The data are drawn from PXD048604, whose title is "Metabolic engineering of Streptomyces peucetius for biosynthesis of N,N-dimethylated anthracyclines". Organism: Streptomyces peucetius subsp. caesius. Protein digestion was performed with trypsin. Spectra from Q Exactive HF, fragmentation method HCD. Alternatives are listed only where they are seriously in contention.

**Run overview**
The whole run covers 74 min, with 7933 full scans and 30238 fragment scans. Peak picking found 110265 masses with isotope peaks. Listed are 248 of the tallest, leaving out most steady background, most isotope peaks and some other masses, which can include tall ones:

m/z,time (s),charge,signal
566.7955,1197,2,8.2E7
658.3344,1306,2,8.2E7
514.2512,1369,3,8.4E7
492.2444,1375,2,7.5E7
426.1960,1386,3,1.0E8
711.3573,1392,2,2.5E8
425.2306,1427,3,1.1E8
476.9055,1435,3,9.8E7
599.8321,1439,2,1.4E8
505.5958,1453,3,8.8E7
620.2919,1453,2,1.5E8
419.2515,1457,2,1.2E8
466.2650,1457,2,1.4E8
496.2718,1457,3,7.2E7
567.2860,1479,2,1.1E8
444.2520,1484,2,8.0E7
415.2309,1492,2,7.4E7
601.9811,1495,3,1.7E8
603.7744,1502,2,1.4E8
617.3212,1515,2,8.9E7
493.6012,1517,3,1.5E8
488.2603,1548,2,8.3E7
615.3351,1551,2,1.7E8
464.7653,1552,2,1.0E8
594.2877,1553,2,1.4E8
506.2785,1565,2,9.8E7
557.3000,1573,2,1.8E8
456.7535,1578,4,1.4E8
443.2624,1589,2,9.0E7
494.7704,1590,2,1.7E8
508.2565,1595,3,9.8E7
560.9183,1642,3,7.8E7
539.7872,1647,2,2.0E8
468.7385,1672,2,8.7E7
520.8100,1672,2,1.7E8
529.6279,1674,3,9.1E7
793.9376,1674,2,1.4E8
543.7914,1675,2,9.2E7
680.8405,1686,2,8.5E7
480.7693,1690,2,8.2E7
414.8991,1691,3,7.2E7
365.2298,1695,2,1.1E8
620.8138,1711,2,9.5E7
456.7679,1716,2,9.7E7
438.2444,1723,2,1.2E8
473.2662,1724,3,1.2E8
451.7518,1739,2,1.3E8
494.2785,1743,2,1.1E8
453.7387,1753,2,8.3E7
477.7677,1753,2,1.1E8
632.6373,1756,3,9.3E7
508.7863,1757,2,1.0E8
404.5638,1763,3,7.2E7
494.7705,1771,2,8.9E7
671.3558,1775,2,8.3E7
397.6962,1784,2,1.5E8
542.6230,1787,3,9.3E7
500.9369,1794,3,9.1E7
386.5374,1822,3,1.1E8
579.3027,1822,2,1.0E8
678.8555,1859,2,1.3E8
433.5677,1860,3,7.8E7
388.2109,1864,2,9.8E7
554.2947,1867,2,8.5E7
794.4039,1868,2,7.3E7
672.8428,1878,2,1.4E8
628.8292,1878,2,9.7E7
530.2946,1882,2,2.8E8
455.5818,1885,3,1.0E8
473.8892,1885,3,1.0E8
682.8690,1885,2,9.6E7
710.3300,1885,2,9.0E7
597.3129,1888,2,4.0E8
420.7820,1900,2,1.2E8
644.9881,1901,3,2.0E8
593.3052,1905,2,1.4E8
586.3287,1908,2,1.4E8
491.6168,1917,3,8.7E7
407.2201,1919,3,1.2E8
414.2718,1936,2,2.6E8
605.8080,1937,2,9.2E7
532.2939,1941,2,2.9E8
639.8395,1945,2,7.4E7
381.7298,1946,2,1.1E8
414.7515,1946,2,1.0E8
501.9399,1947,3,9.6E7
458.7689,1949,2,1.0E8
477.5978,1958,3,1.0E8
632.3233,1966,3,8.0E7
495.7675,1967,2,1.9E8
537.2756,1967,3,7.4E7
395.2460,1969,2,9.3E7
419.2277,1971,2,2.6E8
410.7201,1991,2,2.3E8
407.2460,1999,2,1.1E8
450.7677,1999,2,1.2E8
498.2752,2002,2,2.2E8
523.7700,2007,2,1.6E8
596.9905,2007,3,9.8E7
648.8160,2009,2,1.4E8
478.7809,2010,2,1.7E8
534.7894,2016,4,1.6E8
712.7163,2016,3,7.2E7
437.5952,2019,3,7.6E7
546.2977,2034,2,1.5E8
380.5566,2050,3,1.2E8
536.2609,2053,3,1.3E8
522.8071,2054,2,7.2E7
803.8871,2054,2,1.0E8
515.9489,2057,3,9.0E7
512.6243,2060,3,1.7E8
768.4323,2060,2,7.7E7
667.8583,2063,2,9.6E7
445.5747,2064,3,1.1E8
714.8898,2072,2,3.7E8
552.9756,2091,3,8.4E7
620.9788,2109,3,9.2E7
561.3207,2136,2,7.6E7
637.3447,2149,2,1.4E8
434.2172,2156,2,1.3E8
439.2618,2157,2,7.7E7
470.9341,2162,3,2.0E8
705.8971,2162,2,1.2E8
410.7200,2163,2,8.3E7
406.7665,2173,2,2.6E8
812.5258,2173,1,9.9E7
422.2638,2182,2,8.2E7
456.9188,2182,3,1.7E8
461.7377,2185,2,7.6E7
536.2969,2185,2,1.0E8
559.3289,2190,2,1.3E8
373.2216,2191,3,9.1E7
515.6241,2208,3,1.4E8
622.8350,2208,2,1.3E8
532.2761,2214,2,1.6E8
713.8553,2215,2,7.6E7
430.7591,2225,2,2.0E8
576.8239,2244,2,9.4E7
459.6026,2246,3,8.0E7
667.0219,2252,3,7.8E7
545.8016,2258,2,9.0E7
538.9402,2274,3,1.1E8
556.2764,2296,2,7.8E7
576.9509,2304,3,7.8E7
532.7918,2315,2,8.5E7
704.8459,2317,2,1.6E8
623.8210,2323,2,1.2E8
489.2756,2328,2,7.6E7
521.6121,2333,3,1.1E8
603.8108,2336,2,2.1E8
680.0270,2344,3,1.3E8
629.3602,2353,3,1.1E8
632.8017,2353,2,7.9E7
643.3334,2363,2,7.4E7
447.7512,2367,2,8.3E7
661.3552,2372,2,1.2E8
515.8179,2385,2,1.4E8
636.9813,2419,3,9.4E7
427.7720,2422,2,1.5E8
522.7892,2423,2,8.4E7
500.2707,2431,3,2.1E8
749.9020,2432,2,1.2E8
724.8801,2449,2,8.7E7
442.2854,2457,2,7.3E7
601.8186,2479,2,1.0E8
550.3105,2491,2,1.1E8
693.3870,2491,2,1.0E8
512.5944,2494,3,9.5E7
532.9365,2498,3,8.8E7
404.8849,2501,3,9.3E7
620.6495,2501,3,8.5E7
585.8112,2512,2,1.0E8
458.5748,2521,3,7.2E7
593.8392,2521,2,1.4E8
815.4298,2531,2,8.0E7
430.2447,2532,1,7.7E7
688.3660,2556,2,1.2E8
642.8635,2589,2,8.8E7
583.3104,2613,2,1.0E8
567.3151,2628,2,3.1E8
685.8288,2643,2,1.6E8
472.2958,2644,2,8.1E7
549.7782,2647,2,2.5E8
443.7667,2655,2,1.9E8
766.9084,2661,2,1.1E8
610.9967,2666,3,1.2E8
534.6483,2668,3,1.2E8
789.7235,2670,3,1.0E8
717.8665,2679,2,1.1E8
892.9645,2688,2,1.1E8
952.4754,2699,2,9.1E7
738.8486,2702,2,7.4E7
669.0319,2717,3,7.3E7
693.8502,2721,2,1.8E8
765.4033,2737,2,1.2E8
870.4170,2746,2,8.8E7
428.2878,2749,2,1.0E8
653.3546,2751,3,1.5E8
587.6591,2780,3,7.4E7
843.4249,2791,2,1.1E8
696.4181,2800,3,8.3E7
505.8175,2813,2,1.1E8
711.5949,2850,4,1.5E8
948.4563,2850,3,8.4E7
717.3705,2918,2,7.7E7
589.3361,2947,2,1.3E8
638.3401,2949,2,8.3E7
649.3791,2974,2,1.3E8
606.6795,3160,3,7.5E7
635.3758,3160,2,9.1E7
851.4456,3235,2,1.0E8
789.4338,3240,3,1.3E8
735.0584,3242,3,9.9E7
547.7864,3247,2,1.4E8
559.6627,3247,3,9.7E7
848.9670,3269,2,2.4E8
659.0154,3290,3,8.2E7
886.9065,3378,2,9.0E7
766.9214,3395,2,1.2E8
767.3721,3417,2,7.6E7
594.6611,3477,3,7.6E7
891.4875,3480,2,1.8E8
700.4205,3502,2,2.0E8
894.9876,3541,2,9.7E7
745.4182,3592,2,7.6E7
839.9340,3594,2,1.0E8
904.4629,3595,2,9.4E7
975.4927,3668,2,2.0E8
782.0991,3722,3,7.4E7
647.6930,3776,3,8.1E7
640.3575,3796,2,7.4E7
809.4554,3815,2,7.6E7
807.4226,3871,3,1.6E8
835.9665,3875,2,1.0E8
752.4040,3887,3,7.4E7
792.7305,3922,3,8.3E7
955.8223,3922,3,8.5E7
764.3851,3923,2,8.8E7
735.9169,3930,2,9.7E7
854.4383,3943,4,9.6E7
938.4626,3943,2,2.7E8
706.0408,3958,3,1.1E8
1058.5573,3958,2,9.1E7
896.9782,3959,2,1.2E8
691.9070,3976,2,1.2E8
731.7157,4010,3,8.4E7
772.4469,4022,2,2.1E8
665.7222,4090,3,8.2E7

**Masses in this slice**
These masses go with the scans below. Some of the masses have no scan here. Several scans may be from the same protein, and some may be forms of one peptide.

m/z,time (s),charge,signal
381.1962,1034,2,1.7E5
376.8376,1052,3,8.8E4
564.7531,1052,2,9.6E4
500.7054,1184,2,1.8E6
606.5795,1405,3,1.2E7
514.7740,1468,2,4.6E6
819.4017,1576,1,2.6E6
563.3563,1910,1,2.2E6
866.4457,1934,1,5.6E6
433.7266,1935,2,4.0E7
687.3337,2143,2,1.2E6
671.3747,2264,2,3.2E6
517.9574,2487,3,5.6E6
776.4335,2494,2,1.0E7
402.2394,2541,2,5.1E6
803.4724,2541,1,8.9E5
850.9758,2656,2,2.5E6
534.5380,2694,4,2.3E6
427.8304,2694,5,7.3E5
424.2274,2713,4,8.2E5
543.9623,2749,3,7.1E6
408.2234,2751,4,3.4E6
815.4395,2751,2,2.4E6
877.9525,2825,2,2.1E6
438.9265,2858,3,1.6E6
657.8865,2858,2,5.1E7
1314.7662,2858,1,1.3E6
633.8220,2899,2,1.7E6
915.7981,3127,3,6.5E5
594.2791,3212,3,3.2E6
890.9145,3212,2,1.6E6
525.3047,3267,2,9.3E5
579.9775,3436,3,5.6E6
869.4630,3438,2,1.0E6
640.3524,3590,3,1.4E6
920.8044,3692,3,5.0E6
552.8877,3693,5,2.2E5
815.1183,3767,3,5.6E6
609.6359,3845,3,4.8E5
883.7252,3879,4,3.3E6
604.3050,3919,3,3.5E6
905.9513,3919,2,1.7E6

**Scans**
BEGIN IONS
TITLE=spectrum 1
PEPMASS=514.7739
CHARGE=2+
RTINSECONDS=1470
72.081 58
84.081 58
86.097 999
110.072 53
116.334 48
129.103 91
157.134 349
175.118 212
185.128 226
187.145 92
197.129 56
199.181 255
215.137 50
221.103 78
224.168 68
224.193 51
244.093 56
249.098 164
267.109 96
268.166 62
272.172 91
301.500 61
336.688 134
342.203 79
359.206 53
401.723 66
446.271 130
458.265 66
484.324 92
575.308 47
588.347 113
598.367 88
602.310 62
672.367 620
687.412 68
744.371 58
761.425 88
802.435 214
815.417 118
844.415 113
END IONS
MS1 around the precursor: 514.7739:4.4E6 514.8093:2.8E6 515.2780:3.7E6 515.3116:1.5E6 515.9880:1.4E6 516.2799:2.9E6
Call: LAGDPEATVR
Probability: 99%
Ions assigned:
* 72.081 = imm(V)
* 86.097 = imm(L/I)
* 157.134 = a2
* 175.118 = y1
* 185.128 = b2
* 244.093 = int. AGD
* 336.688 = y6 2+
* 446.271 = y4
* 575.308 = y5
* 672.367 = y6
* 844.415 = y8

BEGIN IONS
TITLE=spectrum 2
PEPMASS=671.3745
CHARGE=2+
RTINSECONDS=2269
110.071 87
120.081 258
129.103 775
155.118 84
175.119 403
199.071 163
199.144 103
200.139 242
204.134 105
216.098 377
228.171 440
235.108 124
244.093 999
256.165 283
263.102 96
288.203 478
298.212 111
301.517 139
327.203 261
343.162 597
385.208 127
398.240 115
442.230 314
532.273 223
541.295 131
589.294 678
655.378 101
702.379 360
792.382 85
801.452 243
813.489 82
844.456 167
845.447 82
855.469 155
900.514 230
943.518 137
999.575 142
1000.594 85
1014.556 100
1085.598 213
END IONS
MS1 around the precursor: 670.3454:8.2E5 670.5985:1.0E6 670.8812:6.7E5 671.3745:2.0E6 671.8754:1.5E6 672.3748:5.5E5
Call: [+57.0215]-GEVVVVIGPSGSGK
Probability: 65%
Alternatives: GE[+57.0215]VVVVIGPSGSGK (10%); anything else (25%)
From: Amino acid ABC transporter ATP-binding protein (OGH68_27330, A0ABY6IF47), if the peptide is right
Ions assigned (best match):
* 129.103 = y1-H2O
* 199.144 = int. VV
* 204.134 = y2
* 216.098 = a2
* 244.093 = b2
* 298.212 = int. VVV
* 343.162 = b3
* 442.230 = b4
* 532.273 = y6
* 541.295 = b5
* 589.294 = y7
* 702.379 = y8
* 801.452 = y9
* 900.514 = y10
* 999.575 = y11

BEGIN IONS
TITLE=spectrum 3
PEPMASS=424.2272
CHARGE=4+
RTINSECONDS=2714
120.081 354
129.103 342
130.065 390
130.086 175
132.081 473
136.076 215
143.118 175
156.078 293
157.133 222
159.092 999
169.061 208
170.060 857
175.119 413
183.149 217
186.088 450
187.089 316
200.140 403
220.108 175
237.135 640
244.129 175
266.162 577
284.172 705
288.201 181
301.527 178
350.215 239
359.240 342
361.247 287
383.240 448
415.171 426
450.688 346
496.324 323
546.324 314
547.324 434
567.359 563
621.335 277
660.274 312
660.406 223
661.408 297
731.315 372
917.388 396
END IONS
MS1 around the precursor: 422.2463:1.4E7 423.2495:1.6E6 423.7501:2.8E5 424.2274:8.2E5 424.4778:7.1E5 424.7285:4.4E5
Call: WC[+57.0215]DRLDAPLAIVHK
Probability: 90%
From: Ribose-phosphate pyrophosphokinase (prs, A0ABY6I6D7)
Ions assigned:
* 129.103 = y1-H2O
* 130.086 = y1-NH3
* 159.092 = imm(W)
* 266.162 = y2-H2O
* 284.172 = y2
* 350.215 = int. IVH
* 383.240 = y3
* 415.171 = b6-NH3 2+
* 450.688 = b7-NH3 2+
* 496.324 = y4
* 567.359 = y5
* 917.388 = b7

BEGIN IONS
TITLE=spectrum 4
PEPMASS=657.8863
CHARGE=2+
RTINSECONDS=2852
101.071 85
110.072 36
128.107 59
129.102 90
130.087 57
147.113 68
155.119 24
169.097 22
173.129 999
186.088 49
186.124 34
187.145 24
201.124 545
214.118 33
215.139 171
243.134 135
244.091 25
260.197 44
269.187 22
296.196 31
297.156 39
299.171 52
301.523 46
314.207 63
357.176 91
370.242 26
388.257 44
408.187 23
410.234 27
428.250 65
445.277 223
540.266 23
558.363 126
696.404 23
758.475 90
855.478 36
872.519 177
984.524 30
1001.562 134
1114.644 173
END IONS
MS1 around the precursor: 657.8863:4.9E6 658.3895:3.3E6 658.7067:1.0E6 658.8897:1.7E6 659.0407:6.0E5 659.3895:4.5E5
Call: TVLENVTLGQIK
Probability: 99%
From: Amino acid ABC transporter ATP-binding protein (OGH68_27330, A0ABY6IF47)
Ions assigned:
* 101.071 = imm(Q)
* 129.102 = y1-H2O
* 130.087 = y1-NH3
* 147.113 = y1
* 173.129 = a2
* 186.088 = int. GQ
* 186.124 = int. NV-CO
* 187.145 = int. TL-CO
* 201.124 = b2
* 214.118 = int. NV
* 215.139 = int. TL
* 243.134 = int. LE
* 244.091 = int. EN
* 260.197 = y2
* 296.196 = b3-H2O
* 299.171 = int. LGQ
* 314.207 = b3
* 357.176 = int. LEN
* 370.242 = y3-H2O
* 388.257 = y3
* 428.250 = y4-NH3
* 445.277 = y4
* 540.266 = b5-NH3
* 558.363 = y5
* 758.475 = y7
* 872.519 = y8
* 1001.562 = y9
* 1114.644 = y10

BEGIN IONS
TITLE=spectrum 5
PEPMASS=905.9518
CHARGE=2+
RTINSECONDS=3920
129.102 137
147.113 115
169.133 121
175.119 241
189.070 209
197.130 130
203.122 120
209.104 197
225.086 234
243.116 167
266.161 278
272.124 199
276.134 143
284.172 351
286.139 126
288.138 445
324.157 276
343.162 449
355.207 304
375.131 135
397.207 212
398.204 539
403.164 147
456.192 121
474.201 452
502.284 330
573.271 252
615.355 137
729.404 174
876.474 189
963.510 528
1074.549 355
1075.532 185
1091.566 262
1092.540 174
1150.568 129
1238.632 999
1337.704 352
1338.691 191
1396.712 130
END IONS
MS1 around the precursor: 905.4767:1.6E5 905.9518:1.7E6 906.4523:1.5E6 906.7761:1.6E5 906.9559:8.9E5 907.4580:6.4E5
Call: ADVGMVFQSFNLFAHK
Probability: 99%
From: Amino acid ABC transporter ATP-binding protein (OGH68_27330, A0ABY6IF47)
Ions assigned:
* 129.102 = y1-H2O
* 147.113 = y1
* 189.070 = int. GM
* 209.104 = int. AH
* 266.161 = y2-H2O
* 272.124 = int. DVG
* 276.134 = int. FQ
* 284.172 = y2
* 286.139 = b3
* 288.138 = int. VGM
* 343.162 = b4
* 355.207 = y3
* 403.164 = int. DVGM
* 456.192 = b5-H2O
* 474.201 = b5
* 502.284 = y4
* 573.271 = b6
* 615.355 = y5
* 729.404 = y6
* 876.474 = y7
* 963.510 = y8
* 1074.549 = y9-NH3
* 1091.566 = y9
* 1238.632 = y10
* 1337.704 = y11

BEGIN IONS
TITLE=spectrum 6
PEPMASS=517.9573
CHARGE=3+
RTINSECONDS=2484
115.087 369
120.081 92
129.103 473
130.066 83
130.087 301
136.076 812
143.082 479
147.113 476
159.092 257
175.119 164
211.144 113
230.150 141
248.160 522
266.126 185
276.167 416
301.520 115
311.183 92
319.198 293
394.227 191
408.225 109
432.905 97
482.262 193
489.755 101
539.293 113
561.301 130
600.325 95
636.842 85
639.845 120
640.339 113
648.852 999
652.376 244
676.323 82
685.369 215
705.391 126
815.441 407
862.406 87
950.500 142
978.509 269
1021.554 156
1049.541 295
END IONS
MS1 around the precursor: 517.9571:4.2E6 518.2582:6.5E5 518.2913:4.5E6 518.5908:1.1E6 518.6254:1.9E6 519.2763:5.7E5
Call: AALPGRVELYYATK
Probability: 99%
Ions assigned:
* 115.087 = a2
* 129.103 = y1-H2O
* 130.087 = y1-NH3
* 136.076 = imm(Y)
* 143.082 = b2
* 147.113 = y1
* 211.144 = int. LP
* 230.150 = y2-H2O
* 248.160 = y2
* 311.183 = int. PGR
* 319.198 = y3
* 432.905 = y11 3+
* 482.262 = y4
* 539.293 = int. PGRVE
* 600.325 = y10 2+
* 639.845 = y11-H2O 2+
* 640.339 = y11-NH3 2+
* 648.852 = y11 2+
* 652.376 = int. PGRVEL
* 705.391 = y12 2+

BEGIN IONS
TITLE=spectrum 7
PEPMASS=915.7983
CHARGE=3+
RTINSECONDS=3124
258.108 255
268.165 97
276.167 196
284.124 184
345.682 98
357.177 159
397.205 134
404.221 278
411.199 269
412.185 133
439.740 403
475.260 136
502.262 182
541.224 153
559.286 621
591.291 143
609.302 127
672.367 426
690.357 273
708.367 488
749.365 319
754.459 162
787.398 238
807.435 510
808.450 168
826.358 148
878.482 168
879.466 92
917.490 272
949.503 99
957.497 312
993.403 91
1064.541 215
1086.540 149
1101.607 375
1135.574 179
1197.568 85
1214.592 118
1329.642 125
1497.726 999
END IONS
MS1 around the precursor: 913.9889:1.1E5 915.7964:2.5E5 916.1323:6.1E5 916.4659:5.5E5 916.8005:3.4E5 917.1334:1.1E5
Call: [+57.0215]-APANPTVVAADAIPADQEGLDIGPETR
Probability: 75%
Alternatives: anything else (25%)
Ions assigned:
* 258.108 = int. QE
* 268.165 = int. IGP
* 276.167 = y2
* 284.124 = int. PAD
* 357.177 = int. VAAD
* 397.205 = int. DAIP
* 411.199 = b4
* 412.185 = int. PADQ
* 502.262 = y4
* 541.224 = int. PADQE
* 559.286 = y5
* 591.291 = b6-H2O
* 609.302 = b6
* 672.367 = y6
* 690.357 = b7-H2O
* 708.367 = b7
* 749.365 = y14 2+
* 787.398 = y7
* 807.435 = b8
* 878.482 = b9
* 949.503 = b10
* 957.497 = y9
* 1064.541 = b11
* 1086.540 = y10
* 1135.574 = b12
* 1197.568 = y11-NH3
* 1214.592 = y11
* 1329.642 = y12
* 1497.726 = y14

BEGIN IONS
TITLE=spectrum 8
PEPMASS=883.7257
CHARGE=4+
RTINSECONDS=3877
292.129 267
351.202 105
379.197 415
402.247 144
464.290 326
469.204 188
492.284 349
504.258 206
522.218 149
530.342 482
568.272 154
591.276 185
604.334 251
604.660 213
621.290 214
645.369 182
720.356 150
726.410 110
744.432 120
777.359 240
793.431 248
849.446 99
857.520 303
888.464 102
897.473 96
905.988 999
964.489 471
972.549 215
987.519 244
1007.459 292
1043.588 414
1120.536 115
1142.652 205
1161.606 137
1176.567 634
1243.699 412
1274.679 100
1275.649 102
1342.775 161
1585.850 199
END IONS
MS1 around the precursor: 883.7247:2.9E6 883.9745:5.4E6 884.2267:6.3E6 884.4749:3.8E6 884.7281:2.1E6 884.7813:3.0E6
Call: TEYQVVNLDKLAALYPQGGEVTVADLVGK[+58.0055]GAVR
Probability: 35%
Alternatives: anything else (65%)
Ions assigned:
* 292.129 = int. YQ
* 402.247 = y4
* 469.204 = int. PQGGE
* 522.218 = b4
* 568.272 = int. PQGGEV
* 604.334 = y18 3+
* 621.290 = b5
* 645.369 = y6
* 720.356 = b6
* 744.432 = y7
* 793.431 = y16 2+
* 857.520 = y8
* 897.473 = y18-NH3 2+
* 905.988 = y18 2+
* 972.549 = y9
* 987.519 = y19 2+
* 1043.588 = y10
* 1142.652 = y11
* 1243.699 = y12
* 1342.775 = y13
* 1585.850 = y16

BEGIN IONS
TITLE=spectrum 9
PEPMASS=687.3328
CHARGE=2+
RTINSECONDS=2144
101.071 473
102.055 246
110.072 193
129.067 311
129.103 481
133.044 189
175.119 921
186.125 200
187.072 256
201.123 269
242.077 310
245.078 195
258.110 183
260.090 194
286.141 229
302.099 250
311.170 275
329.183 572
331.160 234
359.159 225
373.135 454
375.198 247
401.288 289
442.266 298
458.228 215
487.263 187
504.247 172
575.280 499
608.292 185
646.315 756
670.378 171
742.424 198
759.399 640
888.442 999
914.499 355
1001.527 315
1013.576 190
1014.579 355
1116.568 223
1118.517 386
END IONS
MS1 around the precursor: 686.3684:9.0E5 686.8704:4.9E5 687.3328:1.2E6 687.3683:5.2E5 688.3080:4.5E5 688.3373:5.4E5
Call: AGEDIELAAEAER
Probability: 99%
Ions assigned:
* 101.071 = a2
* 102.055 = imm(E)
* 129.067 = b2
* 175.119 = y1
* 187.072 = int. GE
* 245.078 = int. ED
* 258.110 = b3
* 302.099 = int. GED
* 373.135 = b4
* 375.198 = y3
* 504.247 = y4
* 575.280 = y5
* 646.315 = y6
* 759.399 = y7
* 888.442 = y8
* 1001.527 = y9
* 1116.568 = y10

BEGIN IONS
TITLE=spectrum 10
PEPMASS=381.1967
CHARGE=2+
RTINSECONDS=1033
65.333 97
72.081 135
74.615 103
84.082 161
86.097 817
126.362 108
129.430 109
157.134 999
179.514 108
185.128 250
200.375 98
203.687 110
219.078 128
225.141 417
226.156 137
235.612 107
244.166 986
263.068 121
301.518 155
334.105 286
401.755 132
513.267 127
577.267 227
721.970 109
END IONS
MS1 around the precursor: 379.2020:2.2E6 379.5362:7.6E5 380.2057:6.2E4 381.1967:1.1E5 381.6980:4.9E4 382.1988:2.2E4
Call: ALAM[+15.9949]DPK
Probability: 75%
Alternatives: anything else (25%)
From: Amino acid ABC transporter ATP-binding protein (OGH68_27330, A0ABY6IF47), if the peptide is right
Ions assigned:
* 84.082 = imm(K-NH3)
* 86.097 = imm(L/I)
* 157.134 = a2
* 185.128 = b2
* 219.078 = int. AM[+15.9949]
* 226.156 = y2-H2O
* 244.166 = y2
* 263.068 = int. M[+15.9949]D
* 334.105 = int. AM[+15.9949]D
* 513.267 = y5-CH4SO
* 577.267 = y5

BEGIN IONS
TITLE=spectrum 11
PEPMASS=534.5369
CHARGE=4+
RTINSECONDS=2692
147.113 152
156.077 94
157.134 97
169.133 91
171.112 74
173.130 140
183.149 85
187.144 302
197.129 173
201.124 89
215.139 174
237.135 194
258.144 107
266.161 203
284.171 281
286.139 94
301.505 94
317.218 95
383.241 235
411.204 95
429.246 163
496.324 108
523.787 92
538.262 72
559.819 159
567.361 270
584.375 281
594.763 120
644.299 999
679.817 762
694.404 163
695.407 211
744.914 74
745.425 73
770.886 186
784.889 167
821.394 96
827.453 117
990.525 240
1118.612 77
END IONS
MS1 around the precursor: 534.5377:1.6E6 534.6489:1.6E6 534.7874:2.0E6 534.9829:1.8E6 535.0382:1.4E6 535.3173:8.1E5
Relative to scan 3, the neutral mass is about 441.24 Da heavier. The peaks in common include that scan's y2, y3, y4 and y5.
Call: VADRWC[+57.0215]DRLDAPLAIVHK
Probability: 99%
From: Ribose-phosphate pyrophosphokinase (prs, A0ABY6I6D7)
Ions assigned:
* 147.113 = y1
* 171.112 = b2
* 237.135 = int. VH
* 258.144 = a3
* 266.161 = y2-H2O
* 284.171 = y2
* 286.139 = b3
* 383.241 = y3
* 496.324 = y4
* 567.361 = y5
* 644.299 = b10 2+
* 679.817 = b11 2+
* 784.889 = b13 2+

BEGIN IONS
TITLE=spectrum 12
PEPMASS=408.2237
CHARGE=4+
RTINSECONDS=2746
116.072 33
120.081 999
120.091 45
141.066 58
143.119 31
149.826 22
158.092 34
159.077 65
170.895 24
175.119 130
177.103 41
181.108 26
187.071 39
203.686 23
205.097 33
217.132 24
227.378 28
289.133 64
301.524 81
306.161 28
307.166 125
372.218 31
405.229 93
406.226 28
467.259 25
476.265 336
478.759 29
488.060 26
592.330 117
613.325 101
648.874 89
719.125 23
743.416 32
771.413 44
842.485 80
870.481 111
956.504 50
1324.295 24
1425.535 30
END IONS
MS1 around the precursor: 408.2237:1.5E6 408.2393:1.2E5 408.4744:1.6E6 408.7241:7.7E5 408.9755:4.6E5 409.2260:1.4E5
Call: FGEIARPFVHAVMR
Probability: 99%
From: EF-hand domain-containing protein (OGH68_15715, A0ABY6I7S3)
Ions assigned:
* 120.081 = imm(F)
* 158.092 = y1-NH3
* 159.077 = int. GE-CO
* 175.119 = y1
* 177.103 = a2
* 187.071 = int. GE
* 205.097 = b2
* 289.133 = y2-NH3
* 306.161 = y2
* 307.166 = y5 2+
* 405.229 = y3
* 476.265 = y4
* 478.759 = y8 2+
* 592.330 = y10 2+
* 613.325 = y5
* 648.874 = y11 2+
* 743.416 = a7
* 771.413 = b7
* 956.504 = y8

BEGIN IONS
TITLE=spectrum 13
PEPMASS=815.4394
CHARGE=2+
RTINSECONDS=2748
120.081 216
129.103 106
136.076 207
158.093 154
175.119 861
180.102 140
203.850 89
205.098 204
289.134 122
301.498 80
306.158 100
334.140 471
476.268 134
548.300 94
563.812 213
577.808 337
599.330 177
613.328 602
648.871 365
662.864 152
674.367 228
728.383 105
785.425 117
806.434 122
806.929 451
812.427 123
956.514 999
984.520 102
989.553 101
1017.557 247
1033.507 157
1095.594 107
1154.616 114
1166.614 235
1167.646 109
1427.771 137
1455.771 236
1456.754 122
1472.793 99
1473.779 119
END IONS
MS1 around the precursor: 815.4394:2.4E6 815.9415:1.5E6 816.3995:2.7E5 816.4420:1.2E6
Same neutral mass as scan 12, in a different charge state and at about the same time. The peaks in common include scan 12's b2, y1, y2, y4, y5, y8 and y11 2+.
Call: FGEIARPFVHAVMR
Probability: 99%
From: EF-hand domain-containing protein (OGH68_15715, A0ABY6I7S3)
Ions assigned:
* 120.081 = imm(F)
* 158.093 = y1-NH3
* 175.119 = y1
* 205.098 = b2
* 289.134 = y2-NH3
* 306.158 = y2
* 334.140 = b3
* 476.268 = y4
* 548.300 = y9-NH3 2+
* 577.808 = b10 2+
* 613.328 = y5
* 648.871 = y11 2+
* 662.864 = b12 2+
* 674.367 = b6
* 728.383 = b13 2+
* 806.434 = precursor-H2O 2+
* 806.929 = precursor-NH3 2+
* 956.514 = y8
* 989.553 = a9
* 1017.557 = b9
* 1095.594 = y9-NH3
* 1154.616 = b10
* 1166.614 = y10-NH3
* 1427.771 = a13
* 1455.771 = b13

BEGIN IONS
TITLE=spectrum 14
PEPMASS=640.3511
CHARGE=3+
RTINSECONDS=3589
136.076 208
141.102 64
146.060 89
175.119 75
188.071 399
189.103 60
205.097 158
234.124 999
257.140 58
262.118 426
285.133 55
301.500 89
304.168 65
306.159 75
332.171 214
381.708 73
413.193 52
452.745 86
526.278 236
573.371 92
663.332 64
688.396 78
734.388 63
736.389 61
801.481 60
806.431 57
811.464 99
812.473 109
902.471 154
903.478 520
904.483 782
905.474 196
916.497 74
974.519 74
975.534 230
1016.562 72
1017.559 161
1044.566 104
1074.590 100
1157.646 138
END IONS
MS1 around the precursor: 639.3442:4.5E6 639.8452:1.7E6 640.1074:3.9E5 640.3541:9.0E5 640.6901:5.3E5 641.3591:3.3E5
Call: HFGALHVLQDIDLTIAR
Probability: 90%
From: Amino acid ABC transporter ATP-binding protein (OGH68_27330, A0ABY6IF47)
Ions assigned:
* 175.119 = y1
* 257.140 = a2
* 285.133 = b2
* 332.171 = b6 2+
* 381.708 = b7 2+
* 413.193 = b4
* 526.278 = b5
* 573.371 = y5
* 663.332 = b6
* 688.396 = y6
* 801.481 = y7
* 916.497 = y8
* 1044.566 = y9
* 1157.646 = y10

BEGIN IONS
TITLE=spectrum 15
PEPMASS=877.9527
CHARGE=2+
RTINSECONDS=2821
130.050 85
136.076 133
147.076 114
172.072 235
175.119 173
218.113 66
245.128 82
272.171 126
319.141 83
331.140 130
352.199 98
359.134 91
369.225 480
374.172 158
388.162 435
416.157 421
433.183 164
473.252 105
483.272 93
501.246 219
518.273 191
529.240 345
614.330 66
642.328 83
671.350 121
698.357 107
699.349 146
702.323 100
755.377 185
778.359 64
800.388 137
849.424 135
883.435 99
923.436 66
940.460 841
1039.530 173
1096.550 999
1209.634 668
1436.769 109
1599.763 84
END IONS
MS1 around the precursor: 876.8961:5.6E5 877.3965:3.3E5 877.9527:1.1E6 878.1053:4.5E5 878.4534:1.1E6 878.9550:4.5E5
Call: unidentified

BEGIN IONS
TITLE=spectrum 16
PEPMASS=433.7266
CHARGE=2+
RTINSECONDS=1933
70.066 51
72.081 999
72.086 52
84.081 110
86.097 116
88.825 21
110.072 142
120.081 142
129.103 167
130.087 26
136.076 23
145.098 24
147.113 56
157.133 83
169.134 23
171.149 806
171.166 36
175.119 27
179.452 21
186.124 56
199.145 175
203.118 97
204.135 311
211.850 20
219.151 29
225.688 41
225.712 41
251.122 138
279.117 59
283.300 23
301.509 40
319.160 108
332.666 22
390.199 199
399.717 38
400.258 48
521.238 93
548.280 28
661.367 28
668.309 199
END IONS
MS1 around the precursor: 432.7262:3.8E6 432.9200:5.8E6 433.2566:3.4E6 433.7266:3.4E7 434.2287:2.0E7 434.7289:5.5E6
Call: VVFMADGK
Probability: 99%
From: Amino acid ABC transporter ATP-binding protein (OGH68_27330, A0ABY6IF47)
Ions assigned:
* 72.081 = imm(V)
* 84.081 = imm(K-NH3)
* 120.081 = imm(F)
* 129.103 = y1-H2O
* 130.087 = y1-NH3
* 147.113 = y1
* 171.149 = a2
* 186.124 = y2-H2O
* 199.145 = b2
* 204.135 = y2
* 251.122 = int. FM-CO
* 279.117 = int. FM
* 319.160 = y3
* 390.199 = y4
* 521.238 = y5
* 668.309 = y6

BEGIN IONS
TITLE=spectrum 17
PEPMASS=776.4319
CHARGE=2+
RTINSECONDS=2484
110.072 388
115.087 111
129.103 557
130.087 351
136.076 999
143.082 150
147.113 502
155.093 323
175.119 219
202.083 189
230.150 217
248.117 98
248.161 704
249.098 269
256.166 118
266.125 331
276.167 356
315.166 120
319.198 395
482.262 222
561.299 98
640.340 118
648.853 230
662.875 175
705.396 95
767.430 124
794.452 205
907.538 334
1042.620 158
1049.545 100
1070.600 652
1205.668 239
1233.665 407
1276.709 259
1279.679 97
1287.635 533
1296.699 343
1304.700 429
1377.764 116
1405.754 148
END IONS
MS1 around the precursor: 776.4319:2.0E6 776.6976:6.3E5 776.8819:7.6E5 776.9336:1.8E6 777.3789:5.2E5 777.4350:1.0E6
Same neutral mass as scan 6, at another charge and at about the same time. The peaks in common include that scan's b2, y1, y2, y3, y4, y11 2+ and y12 2+.
Call: AALPGRVELYYATK
Probability: 99%
Ions assigned:
* 115.087 = a2
* 129.103 = y1-H2O
* 130.087 = y1-NH3
* 136.076 = imm(Y)
* 143.082 = b2
* 147.113 = y1
* 230.150 = y2-H2O
* 248.161 = y2
* 256.166 = b3
* 319.198 = y3
* 482.262 = y4
* 640.340 = y11-NH3 2+
* 648.853 = y11 2+
* 705.396 = y12 2+
* 767.430 = precursor-H2O 2+
* 794.452 = b8
* 907.538 = b9
* 1070.600 = b10
* 1205.668 = a11
* 1233.665 = b11
* 1276.709 = a12
* 1279.679 = y11-NH3
* 1296.699 = y11
* 1304.700 = b12
* 1377.764 = a13
* 1405.754 = b13

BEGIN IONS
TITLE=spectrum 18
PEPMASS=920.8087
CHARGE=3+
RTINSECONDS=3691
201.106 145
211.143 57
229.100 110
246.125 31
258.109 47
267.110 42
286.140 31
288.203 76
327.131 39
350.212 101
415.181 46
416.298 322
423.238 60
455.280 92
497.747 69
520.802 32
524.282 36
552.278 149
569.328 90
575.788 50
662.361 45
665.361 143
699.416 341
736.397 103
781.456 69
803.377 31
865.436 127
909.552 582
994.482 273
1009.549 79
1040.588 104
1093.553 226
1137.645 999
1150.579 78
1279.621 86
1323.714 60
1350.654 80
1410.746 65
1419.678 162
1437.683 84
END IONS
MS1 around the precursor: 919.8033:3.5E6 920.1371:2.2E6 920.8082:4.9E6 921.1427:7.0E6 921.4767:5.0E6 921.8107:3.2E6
Call: TAIHEIAEEVGEASWPMPLPADLRK
Probability: 99%
Ions assigned:
* 201.106 = int. PM-CO
* 211.143 = int. PL
* 229.100 = int. PM
* 258.109 = int. GEA
* 267.110 = int. HE
* 286.140 = int. EVG
* 350.212 = y6 2+
* 415.181 = int. WPM
* 416.298 = y3
* 423.238 = b4
* 455.280 = y8 2+
* 497.747 = b9 2+
* 520.802 = y9 2+
* 524.282 = a5
* 552.278 = b5
* 569.328 = y10 2+
* 575.788 = b11 2+
* 662.361 = y11 2+
* 665.361 = b6
* 699.416 = y6
* 736.397 = b7
* 803.377 = b15-H2O 2+
* 865.436 = b8
* 909.552 = y8
* 994.482 = b9
* 1040.588 = y9
* 1093.553 = b10
* 1137.645 = y10
* 1150.579 = b11
* 1279.621 = b12
* 1323.714 = y11
* 1350.654 = b13
* 1410.746 = y12
* 1419.678 = b14-H2O
* 1437.683 = b14

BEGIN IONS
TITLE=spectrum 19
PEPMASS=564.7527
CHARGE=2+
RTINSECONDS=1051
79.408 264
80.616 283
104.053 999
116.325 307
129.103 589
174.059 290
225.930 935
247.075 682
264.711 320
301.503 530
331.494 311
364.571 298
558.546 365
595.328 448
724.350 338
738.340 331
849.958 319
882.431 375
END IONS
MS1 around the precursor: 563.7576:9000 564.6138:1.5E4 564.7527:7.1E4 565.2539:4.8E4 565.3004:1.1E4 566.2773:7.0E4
Call: MDSAEYERK
Probability: 90%
From: EF-hand domain-containing protein (OGH68_15715, A0ABY6I7S3)
Ions assigned:
* 104.053 = imm(M)
* 129.103 = y1-H2O
* 247.075 = b2
* 595.328 = y4
* 724.350 = y5
* 882.431 = y7

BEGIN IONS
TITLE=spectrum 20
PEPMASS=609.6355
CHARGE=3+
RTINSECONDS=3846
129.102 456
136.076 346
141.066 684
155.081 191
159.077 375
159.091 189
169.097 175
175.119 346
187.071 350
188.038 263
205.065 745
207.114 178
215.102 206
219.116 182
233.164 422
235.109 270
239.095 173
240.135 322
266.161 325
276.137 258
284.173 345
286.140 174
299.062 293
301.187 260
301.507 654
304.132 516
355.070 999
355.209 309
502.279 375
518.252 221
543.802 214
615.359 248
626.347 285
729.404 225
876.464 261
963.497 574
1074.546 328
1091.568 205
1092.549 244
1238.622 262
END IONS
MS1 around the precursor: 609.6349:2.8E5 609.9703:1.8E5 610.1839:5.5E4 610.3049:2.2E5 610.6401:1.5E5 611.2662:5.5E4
Compared with scan 5, the neutral mass is about 16.00 Da heavier. The peaks in common include scan 5's y3, y4, y5, y6, y7, y8, y9 and y10.
Call: ADVGM[+15.9949]VFQSFNLFAHK
Probability: 99%
From: Amino acid ABC transporter ATP-binding protein (OGH68_27330, A0ABY6IF47)
Ions assigned:
* 129.102 = y1-H2O
* 159.077 = a2
* 187.071 = b2
* 266.161 = y2-H2O
* 284.173 = y2
* 286.140 = b3
* 304.132 = int. VGM[+15.9949]
* 355.209 = y3
* 502.279 = y4
* 615.359 = y5
* 729.404 = y6
* 876.464 = y7
* 963.497 = y8
* 1074.546 = y9-NH3
* 1091.568 = y9
* 1238.622 = y10

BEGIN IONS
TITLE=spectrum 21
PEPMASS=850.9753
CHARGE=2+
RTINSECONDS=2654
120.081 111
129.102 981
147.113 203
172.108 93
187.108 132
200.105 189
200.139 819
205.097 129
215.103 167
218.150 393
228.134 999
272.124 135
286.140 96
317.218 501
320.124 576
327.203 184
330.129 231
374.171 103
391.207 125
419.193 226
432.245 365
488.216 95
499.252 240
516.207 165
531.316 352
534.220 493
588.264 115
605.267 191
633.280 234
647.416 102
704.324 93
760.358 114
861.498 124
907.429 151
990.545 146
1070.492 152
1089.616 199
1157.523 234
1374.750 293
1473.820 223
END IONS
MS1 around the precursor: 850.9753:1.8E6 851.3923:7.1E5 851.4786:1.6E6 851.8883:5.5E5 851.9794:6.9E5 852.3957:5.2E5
Call: [+57.0215]-VAVGDIVEVDKISTAK
Probability: 65%
Alternatives: anything else (35%)
Ions assigned:
* 129.102 = a1
* 147.113 = y1
* 187.108 = int. VD-CO
* 200.139 = a2
* 215.103 = int. VD
* 218.150 = y2
* 228.134 = b2
* 272.124 = int. VGD
* 286.140 = int. GDI
* 327.203 = b3
* 499.252 = b5
* 647.416 = y6
* 861.498 = y8
* 990.545 = y9
* 1089.616 = y10
* 1374.750 = y13
* 1473.820 = y14

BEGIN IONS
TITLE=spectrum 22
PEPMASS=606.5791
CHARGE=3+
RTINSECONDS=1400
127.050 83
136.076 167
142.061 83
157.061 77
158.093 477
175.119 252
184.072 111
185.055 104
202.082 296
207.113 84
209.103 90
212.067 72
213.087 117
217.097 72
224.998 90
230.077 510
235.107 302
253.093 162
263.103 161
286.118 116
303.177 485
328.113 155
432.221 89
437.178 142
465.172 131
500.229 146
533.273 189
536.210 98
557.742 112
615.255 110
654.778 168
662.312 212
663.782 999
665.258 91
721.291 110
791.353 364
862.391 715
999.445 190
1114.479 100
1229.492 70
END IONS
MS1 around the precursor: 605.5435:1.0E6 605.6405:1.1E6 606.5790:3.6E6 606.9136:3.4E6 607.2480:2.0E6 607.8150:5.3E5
Call: unknown

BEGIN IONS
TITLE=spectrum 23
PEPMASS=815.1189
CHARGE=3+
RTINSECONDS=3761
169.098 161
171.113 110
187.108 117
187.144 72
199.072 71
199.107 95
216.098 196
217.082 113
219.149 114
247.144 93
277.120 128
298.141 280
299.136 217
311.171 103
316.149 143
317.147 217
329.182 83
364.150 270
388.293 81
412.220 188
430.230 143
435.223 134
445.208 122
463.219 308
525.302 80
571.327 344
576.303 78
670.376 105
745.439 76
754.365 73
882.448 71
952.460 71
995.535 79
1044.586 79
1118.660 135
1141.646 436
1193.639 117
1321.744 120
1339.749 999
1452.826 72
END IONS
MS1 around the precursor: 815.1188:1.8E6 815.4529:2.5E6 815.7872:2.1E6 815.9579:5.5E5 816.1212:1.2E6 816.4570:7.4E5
Call: VSEFVLTNTLPTPGELELDKIK
Probability: 90%
From: Ribose-phosphate pyrophosphokinase (prs, A0ABY6I6D7)
Ions assigned:
* 169.098 = b2-H2O
* 171.113 = int. PT-CO
* 187.108 = b2
* 199.072 = int. SE-H2O
* 199.107 = int. PT
* 216.098 = int. TN
* 217.082 = int. SE
* 219.149 = int. FV-CO
* 247.144 = int. FV
* 277.120 = int. EF
* 298.141 = b3-H2O
* 299.136 = int. TNT-H2O
* 311.171 = int. LTN-H2O
* 316.149 = b3
* 317.147 = int. TNT
* 329.182 = int. LTN
* 364.150 = int. SEF
* 388.293 = y3
* 430.230 = int. LTNT
* 435.223 = a4
* 445.208 = b4-H2O
* 463.219 = b4
* 571.327 = y10 2+
* 670.376 = y12 2+
* 745.439 = y6
* 1044.586 = y9
* 1141.646 = y10
* 1321.744 = y12-H2O
* 1339.749 = y12
* 1452.826 = y13

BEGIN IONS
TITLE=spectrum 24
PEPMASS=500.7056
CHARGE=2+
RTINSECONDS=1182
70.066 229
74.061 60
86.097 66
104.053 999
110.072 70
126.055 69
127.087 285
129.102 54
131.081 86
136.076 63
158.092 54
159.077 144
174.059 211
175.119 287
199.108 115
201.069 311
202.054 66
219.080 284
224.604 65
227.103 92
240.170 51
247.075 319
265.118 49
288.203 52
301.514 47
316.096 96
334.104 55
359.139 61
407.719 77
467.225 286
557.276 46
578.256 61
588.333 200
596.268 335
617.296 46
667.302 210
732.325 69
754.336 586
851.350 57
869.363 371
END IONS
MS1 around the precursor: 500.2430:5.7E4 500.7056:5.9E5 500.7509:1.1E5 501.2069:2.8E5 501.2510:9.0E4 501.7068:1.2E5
Relative to scan 19, the neutral mass is about 128.09 Da lighter. Recurring here: that scan's b2. Shifted by that mass: that scan's y4 to 467.225 (y3 here), y5 to 596.268 (y4 here), y7 to 754.336 (y6 here).
Call: MDSAEYER
Probability: 99%
From: EF-hand domain-containing protein (OGH68_15715, A0ABY6I7S3)
Ions assigned:
* 104.053 = imm(M)
* 131.081 = int. SA-CO
* 136.076 = imm(Y)
* 158.092 = y1-NH3
* 159.077 = int. SA
* 175.119 = y1
* 219.080 = a2
* 247.075 = b2
* 316.096 = b3-H2O
* 334.104 = b3
* 467.225 = y3
* 578.256 = y4-H2O
* 596.268 = y4
* 667.302 = y5
* 754.336 = y6
* 851.350 = y7-H2O
* 869.363 = y7

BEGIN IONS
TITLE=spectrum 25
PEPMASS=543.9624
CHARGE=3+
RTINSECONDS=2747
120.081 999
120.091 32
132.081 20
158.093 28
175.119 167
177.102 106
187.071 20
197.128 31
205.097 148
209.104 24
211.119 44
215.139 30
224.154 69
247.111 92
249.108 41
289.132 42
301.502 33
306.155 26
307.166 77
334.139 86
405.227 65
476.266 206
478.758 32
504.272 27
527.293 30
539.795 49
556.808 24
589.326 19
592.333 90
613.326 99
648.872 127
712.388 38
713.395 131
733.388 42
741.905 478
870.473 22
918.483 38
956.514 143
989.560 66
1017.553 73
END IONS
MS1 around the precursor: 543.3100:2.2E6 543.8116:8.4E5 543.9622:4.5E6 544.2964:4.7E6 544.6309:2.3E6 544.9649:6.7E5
Same neutral mass as scan 12, in a different charge state and at about the same time. Shared peaks include scan 12's y3, y4, y5, y5 2+, y8, y8 2+, y10 2+ and y11 2+.
Call: FGEIARPFVHAVMR
Probability: 99%
From: EF-hand domain-containing protein (OGH68_15715, A0ABY6I7S3)
Ions assigned:
* 120.081 = imm(F)
* 158.093 = y1-NH3
* 175.119 = y1
* 177.102 = a2
* 187.071 = int. GE
* 205.097 = b2
* 209.104 = int. HA
* 289.132 = y2-NH3
* 306.155 = y2
* 307.166 = y5 2+
* 334.139 = b3
* 405.227 = y3
* 476.266 = y4
* 478.758 = y8 2+
* 556.808 = y9 2+
* 592.333 = y10 2+
* 613.326 = y5
* 648.872 = y11 2+
* 712.388 = y6
* 713.395 = y12 2+
* 733.388 = y13-NH3 2+
* 741.905 = y13 2+
* 918.483 = b8
* 956.514 = y8
* 989.560 = a9
* 1017.553 = b9

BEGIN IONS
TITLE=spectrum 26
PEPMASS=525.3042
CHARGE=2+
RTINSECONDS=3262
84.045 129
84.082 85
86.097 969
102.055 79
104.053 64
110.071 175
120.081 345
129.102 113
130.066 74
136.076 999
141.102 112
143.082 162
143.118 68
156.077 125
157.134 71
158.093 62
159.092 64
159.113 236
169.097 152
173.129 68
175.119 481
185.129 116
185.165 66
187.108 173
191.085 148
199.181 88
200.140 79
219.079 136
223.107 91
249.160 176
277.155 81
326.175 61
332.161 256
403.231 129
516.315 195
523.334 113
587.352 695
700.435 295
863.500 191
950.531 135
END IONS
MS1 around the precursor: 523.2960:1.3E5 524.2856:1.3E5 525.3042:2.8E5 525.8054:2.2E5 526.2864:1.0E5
Call: VSYLALLDR
Probability: 99%
From: Class I SAM-dependent methyltransferase (OGH68_10460, A0ABY6I4F3)
Ions assigned:
* 86.097 = imm(L/I)
* 136.076 = imm(Y)
* 157.134 = int. LA-CO
* 158.093 = y1-NH3
* 159.113 = a2
* 169.097 = b2-H2O
* 175.119 = y1
* 185.129 = int. LA
* 187.108 = b2
* 249.160 = int. YL-CO
* 277.155 = int. YL
* 332.161 = b3-H2O
* 403.231 = y3
* 516.315 = y4
* 587.352 = y5
* 700.435 = y6
* 863.500 = y7
* 950.531 = y8

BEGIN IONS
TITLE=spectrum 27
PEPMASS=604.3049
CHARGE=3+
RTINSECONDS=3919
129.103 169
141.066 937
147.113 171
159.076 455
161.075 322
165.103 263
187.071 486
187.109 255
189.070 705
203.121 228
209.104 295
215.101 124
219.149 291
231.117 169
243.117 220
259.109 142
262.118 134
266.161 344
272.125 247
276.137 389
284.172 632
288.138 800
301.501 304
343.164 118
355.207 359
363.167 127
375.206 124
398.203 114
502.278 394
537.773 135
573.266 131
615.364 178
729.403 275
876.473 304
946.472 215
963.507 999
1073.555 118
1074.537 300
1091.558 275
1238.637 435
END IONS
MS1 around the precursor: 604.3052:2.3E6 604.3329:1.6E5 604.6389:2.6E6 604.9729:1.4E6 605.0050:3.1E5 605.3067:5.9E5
Same neutral mass as scan 5, at another charge and at about the same time. The peaks in common include scan 5's y3, y4, y5, y6, y7, y8, y9 and y10.
Call: ADVGMVFQSFNLFAHK
Probability: 99%
From: Amino acid ABC transporter ATP-binding protein (OGH68_27330, A0ABY6IF47)
Ions assigned:
* 129.103 = y1-H2O
* 147.113 = y1
* 159.076 = a2
* 161.075 = int. GM-CO
* 187.071 = b2
* 187.109 = int. DV-CO
* 189.070 = int. GM
* 203.121 = int. MV-CO
* 209.104 = int. AH
* 215.101 = int. DV
* 231.117 = int. MV
* 262.118 = int. FN
* 266.161 = y2-H2O
* 272.125 = int. DVG
* 276.137 = int. FQ
* 284.172 = y2
* 288.138 = int. VGM
* 343.164 = b4
* 355.207 = y3
* 363.167 = int. FQS
* 502.278 = y4
* 537.773 = y9-NH3 2+
* 573.266 = b6
* 615.364 = y5
* 729.403 = y6
* 876.473 = y7
* 946.472 = y8-NH3
* 963.507 = y8
* 1073.555 = y9-H2O
* 1074.537 = y9-NH3
* 1091.558 = y9
* 1238.637 = y10

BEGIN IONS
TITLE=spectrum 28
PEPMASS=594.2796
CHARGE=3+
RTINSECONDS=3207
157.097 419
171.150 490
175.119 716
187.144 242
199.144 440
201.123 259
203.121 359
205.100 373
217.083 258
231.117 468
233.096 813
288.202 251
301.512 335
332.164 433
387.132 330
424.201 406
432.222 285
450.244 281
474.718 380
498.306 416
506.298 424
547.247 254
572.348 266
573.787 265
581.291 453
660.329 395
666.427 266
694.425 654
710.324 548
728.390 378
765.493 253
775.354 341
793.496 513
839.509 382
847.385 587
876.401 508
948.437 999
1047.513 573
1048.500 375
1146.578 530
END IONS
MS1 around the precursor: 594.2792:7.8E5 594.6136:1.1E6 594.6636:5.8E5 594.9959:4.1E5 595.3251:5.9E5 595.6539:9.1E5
Call: DGMTMVVVTHEMGFAR
Probability: 99%
From: Amino acid ABC transporter ATP-binding protein (OGH68_27330, A0ABY6IF47)
Ions assigned:
* 175.119 = y1
* 332.164 = int. TMV
* 387.132 = b4-H2O
* 424.201 = y7 2+
* 450.244 = y4
* 474.718 = y8 2+
* 573.787 = y10 2+
* 581.291 = y5
* 710.324 = y6
* 847.385 = y7
* 948.437 = y8
* 1047.513 = y9
* 1146.578 = y10

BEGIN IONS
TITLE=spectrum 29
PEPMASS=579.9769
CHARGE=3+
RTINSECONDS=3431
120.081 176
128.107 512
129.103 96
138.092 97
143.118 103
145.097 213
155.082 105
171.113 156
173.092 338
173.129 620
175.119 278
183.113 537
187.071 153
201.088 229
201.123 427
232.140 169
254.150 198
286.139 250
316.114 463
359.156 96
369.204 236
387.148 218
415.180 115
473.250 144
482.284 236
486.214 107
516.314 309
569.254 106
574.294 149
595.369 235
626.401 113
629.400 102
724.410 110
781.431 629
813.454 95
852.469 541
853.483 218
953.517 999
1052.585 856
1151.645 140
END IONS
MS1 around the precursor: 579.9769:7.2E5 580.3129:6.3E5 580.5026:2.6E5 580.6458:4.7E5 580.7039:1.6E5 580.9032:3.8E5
Call: VTAEDAVVTAGELLHGR
Probability: 99%
Ions assigned:
* 143.118 = int. AV-CO
* 145.097 = int. TA-CO
* 155.082 = int. TA-H2O
* 171.113 = int. AV
* 173.092 = int. TA
* 173.129 = a2
* 175.119 = y1
* 183.113 = b2-H2O
* 187.071 = int. DA
* 201.088 = int. AE
* 201.123 = b2
* 232.140 = y2
* 254.150 = b3-H2O
* 286.139 = int. DAV
* 316.114 = int. AED
* 359.156 = int. TAGE
* 387.148 = int. AEDA
* 415.180 = int. EDAV
* 482.284 = y4
* 569.254 = b6-H2O
* 595.369 = y5
* 724.410 = y6
* 781.431 = y7
* 852.469 = y8
* 953.517 = y9
* 1052.585 = y10
* 1151.645 = y11

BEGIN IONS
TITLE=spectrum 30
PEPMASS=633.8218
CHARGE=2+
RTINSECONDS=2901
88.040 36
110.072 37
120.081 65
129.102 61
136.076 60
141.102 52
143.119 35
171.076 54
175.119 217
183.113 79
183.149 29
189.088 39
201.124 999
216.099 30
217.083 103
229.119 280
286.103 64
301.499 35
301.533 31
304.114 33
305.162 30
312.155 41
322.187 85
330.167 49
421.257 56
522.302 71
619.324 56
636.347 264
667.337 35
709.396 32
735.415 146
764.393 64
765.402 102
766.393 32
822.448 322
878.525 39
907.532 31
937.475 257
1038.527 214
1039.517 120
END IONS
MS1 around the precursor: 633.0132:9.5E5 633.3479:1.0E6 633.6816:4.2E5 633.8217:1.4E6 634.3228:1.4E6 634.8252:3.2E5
Call: DLTDSVNTVFR
Probability: 99%
Ions assigned:
* 88.040 = a1
* 120.081 = imm(F)
* 175.119 = y1
* 189.088 = int. TD-CO
* 201.124 = a2
* 216.099 = int. NT
* 217.083 = int. TD
* 229.119 = b2
* 286.103 = int. TDS-H2O
* 304.114 = int. TDS
* 305.162 = y2-NH3
* 312.155 = b3-H2O
* 322.187 = y2
* 330.167 = b3
* 421.257 = y3
* 522.302 = y4
* 619.324 = y5-NH3
* 636.347 = y5
* 735.415 = y6
* 822.448 = y7
* 937.475 = y8
* 1038.527 = y9

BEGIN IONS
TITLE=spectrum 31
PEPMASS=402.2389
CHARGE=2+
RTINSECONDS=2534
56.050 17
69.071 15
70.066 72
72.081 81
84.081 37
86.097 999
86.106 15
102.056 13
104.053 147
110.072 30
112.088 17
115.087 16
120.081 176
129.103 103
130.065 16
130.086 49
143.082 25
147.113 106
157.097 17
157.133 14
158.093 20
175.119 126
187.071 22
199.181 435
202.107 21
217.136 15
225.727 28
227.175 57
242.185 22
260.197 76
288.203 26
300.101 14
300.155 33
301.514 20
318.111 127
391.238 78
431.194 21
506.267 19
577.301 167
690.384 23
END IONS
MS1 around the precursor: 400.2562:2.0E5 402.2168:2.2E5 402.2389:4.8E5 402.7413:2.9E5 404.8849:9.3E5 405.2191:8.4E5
Call: LIADMLK
Probability: 99%
From: Ribose-phosphate pyrophosphokinase (prs, A0ABY6I6D7)
Ions assigned:
* 84.081 = imm(K-NH3)
* 86.097 = imm(L/I)
* 104.053 = imm(M)
* 129.103 = y1-H2O
* 130.086 = y1-NH3
* 147.113 = y1
* 187.071 = int. AD
* 199.181 = a2
* 227.175 = b2
* 242.185 = y2-H2O
* 260.197 = y2
* 300.155 = int. IAD
* 318.111 = int. ADM
* 391.238 = y3
* 431.194 = int. IADM
* 506.267 = y4
* 577.301 = y5
* 690.384 = y6

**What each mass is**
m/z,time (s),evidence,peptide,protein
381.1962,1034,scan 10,ALAM[+15.9949]DPK (uncertain),"Amino acid ABC transporter ATP-binding protein (A0ABY6IF47), if the peptide is right"
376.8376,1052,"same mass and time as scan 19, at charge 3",MDSAEYERK,EF-hand domain-containing protein (A0ABY6I7S3)
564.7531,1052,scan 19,MDSAEYERK,EF-hand domain-containing protein (A0ABY6I7S3)
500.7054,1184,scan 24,MDSAEYER,EF-hand domain-containing protein (A0ABY6I7S3)
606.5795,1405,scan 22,unassigned,-
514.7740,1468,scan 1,LAGDPEATVR,-
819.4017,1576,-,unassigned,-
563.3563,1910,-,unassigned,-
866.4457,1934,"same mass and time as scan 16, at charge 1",VVFMADGK,Amino acid ABC transporter ATP-binding protein (A0ABY6IF47)
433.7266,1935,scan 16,VVFMADGK,Amino acid ABC transporter ATP-binding protein (A0ABY6IF47)
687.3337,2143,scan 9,AGEDIELAAEAER,-
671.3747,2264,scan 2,[+57.0215]-GEVVVVIGPSGSGK (uncertain),"Amino acid ABC transporter ATP-binding protein (A0ABY6IF47), if the peptide is right"
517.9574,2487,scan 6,AALPGRVELYYATK,-
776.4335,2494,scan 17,AALPGRVELYYATK,-
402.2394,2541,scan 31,LIADMLK,prs
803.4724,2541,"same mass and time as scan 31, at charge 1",LIADMLK,prs
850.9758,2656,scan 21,[+57.0215]-VAVGDIVEVDKISTAK (uncertain),-
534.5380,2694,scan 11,VADRWC[+57.0215]DRLDAPLAIVHK,prs
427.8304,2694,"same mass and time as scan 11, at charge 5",VADRWC[+57.0215]DRLDAPLAIVHK,prs
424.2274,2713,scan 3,WC[+57.0215]DRLDAPLAIVHK,prs
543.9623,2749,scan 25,FGEIARPFVHAVMR,EF-hand domain-containing protein (A0ABY6I7S3)
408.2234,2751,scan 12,FGEIARPFVHAVMR,EF-hand domain-containing protein (A0ABY6I7S3)
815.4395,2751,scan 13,FGEIARPFVHAVMR,EF-hand domain-containing protein (A0ABY6I7S3)
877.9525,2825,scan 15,unassigned,-
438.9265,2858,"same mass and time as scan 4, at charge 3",TVLENVTLGQIK,Amino acid ABC transporter ATP-binding protein (A0ABY6IF47)
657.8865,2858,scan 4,TVLENVTLGQIK,Amino acid ABC transporter ATP-binding protein (A0ABY6IF47)
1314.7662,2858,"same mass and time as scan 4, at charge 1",TVLENVTLGQIK,Amino acid ABC transporter ATP-binding protein (A0ABY6IF47)
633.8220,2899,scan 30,DLTDSVNTVFR,-
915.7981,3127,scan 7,[+57.0215]-APANPTVVAADAIPADQEGLDIGPETR (uncertain),-
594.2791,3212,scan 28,DGMTMVVVTHEMGFAR,Amino acid ABC transporter ATP-binding protein (A0ABY6IF47)
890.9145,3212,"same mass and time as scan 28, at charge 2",DGMTMVVVTHEMGFAR,Amino acid ABC transporter ATP-binding protein (A0ABY6IF47)
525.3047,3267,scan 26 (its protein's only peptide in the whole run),VSYLALLDR,Class I SAM-dependent methyltransferase (A0ABY6I4F3) (rests on one peptide)
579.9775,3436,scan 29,VTAEDAVVTAGELLHGR,-
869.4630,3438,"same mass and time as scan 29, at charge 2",VTAEDAVVTAGELLHGR,-
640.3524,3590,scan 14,HFGALHVLQDIDLTIAR,Amino acid ABC transporter ATP-binding protein (A0ABY6IF47)
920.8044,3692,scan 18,TAIHEIAEEVGEASWPMPLPADLRK,-
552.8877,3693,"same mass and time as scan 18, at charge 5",TAIHEIAEEVGEASWPMPLPADLRK,-
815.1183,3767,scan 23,VSEFVLTNTLPTPGELELDKIK,prs
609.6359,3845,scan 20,ADVGM[+15.9949]VFQSFNLFAHK,Amino acid ABC transporter ATP-binding protein (A0ABY6IF47)
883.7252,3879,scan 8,TEYQVVNLDKLAALYPQGGEVTVADLVGK[+58.0055]GAVR (only a guess),-
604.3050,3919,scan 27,ADVGMVFQSFNLFAHK,Amino acid ABC transporter ATP-binding protein (A0ABY6IF47)
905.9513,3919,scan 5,ADVGMVFQSFNLFAHK,Amino acid ABC transporter ATP-binding protein (A0ABY6IF47)

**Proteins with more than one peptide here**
- Scans 3, 11, 23 and 31: 4 peptides of Ribose-phosphate pyrophosphokinase (prs, A0ABY6I6D7). These scans cover residues 119-125, 184-201 and 275-296 of its 325 residues.
- Scans 4, 5, 14, 16, 20, 27 and 28: 5 peptides of Amino acid ABC transporter ATP-binding protein (OGH68_27330, A0ABY6IF47). These scans cover residues 28-44, 95-122, 203-218 and 224-231 of its 260 residues. Scans 2 and 10 may belong here too.
- Scans 12, 13, 19, 24 and 25: 3 peptides of EF-hand domain-containing protein (OGH68_15715, A0ABY6I7S3). These scans cover residues 1-9 and 96-109 of its 171 residues.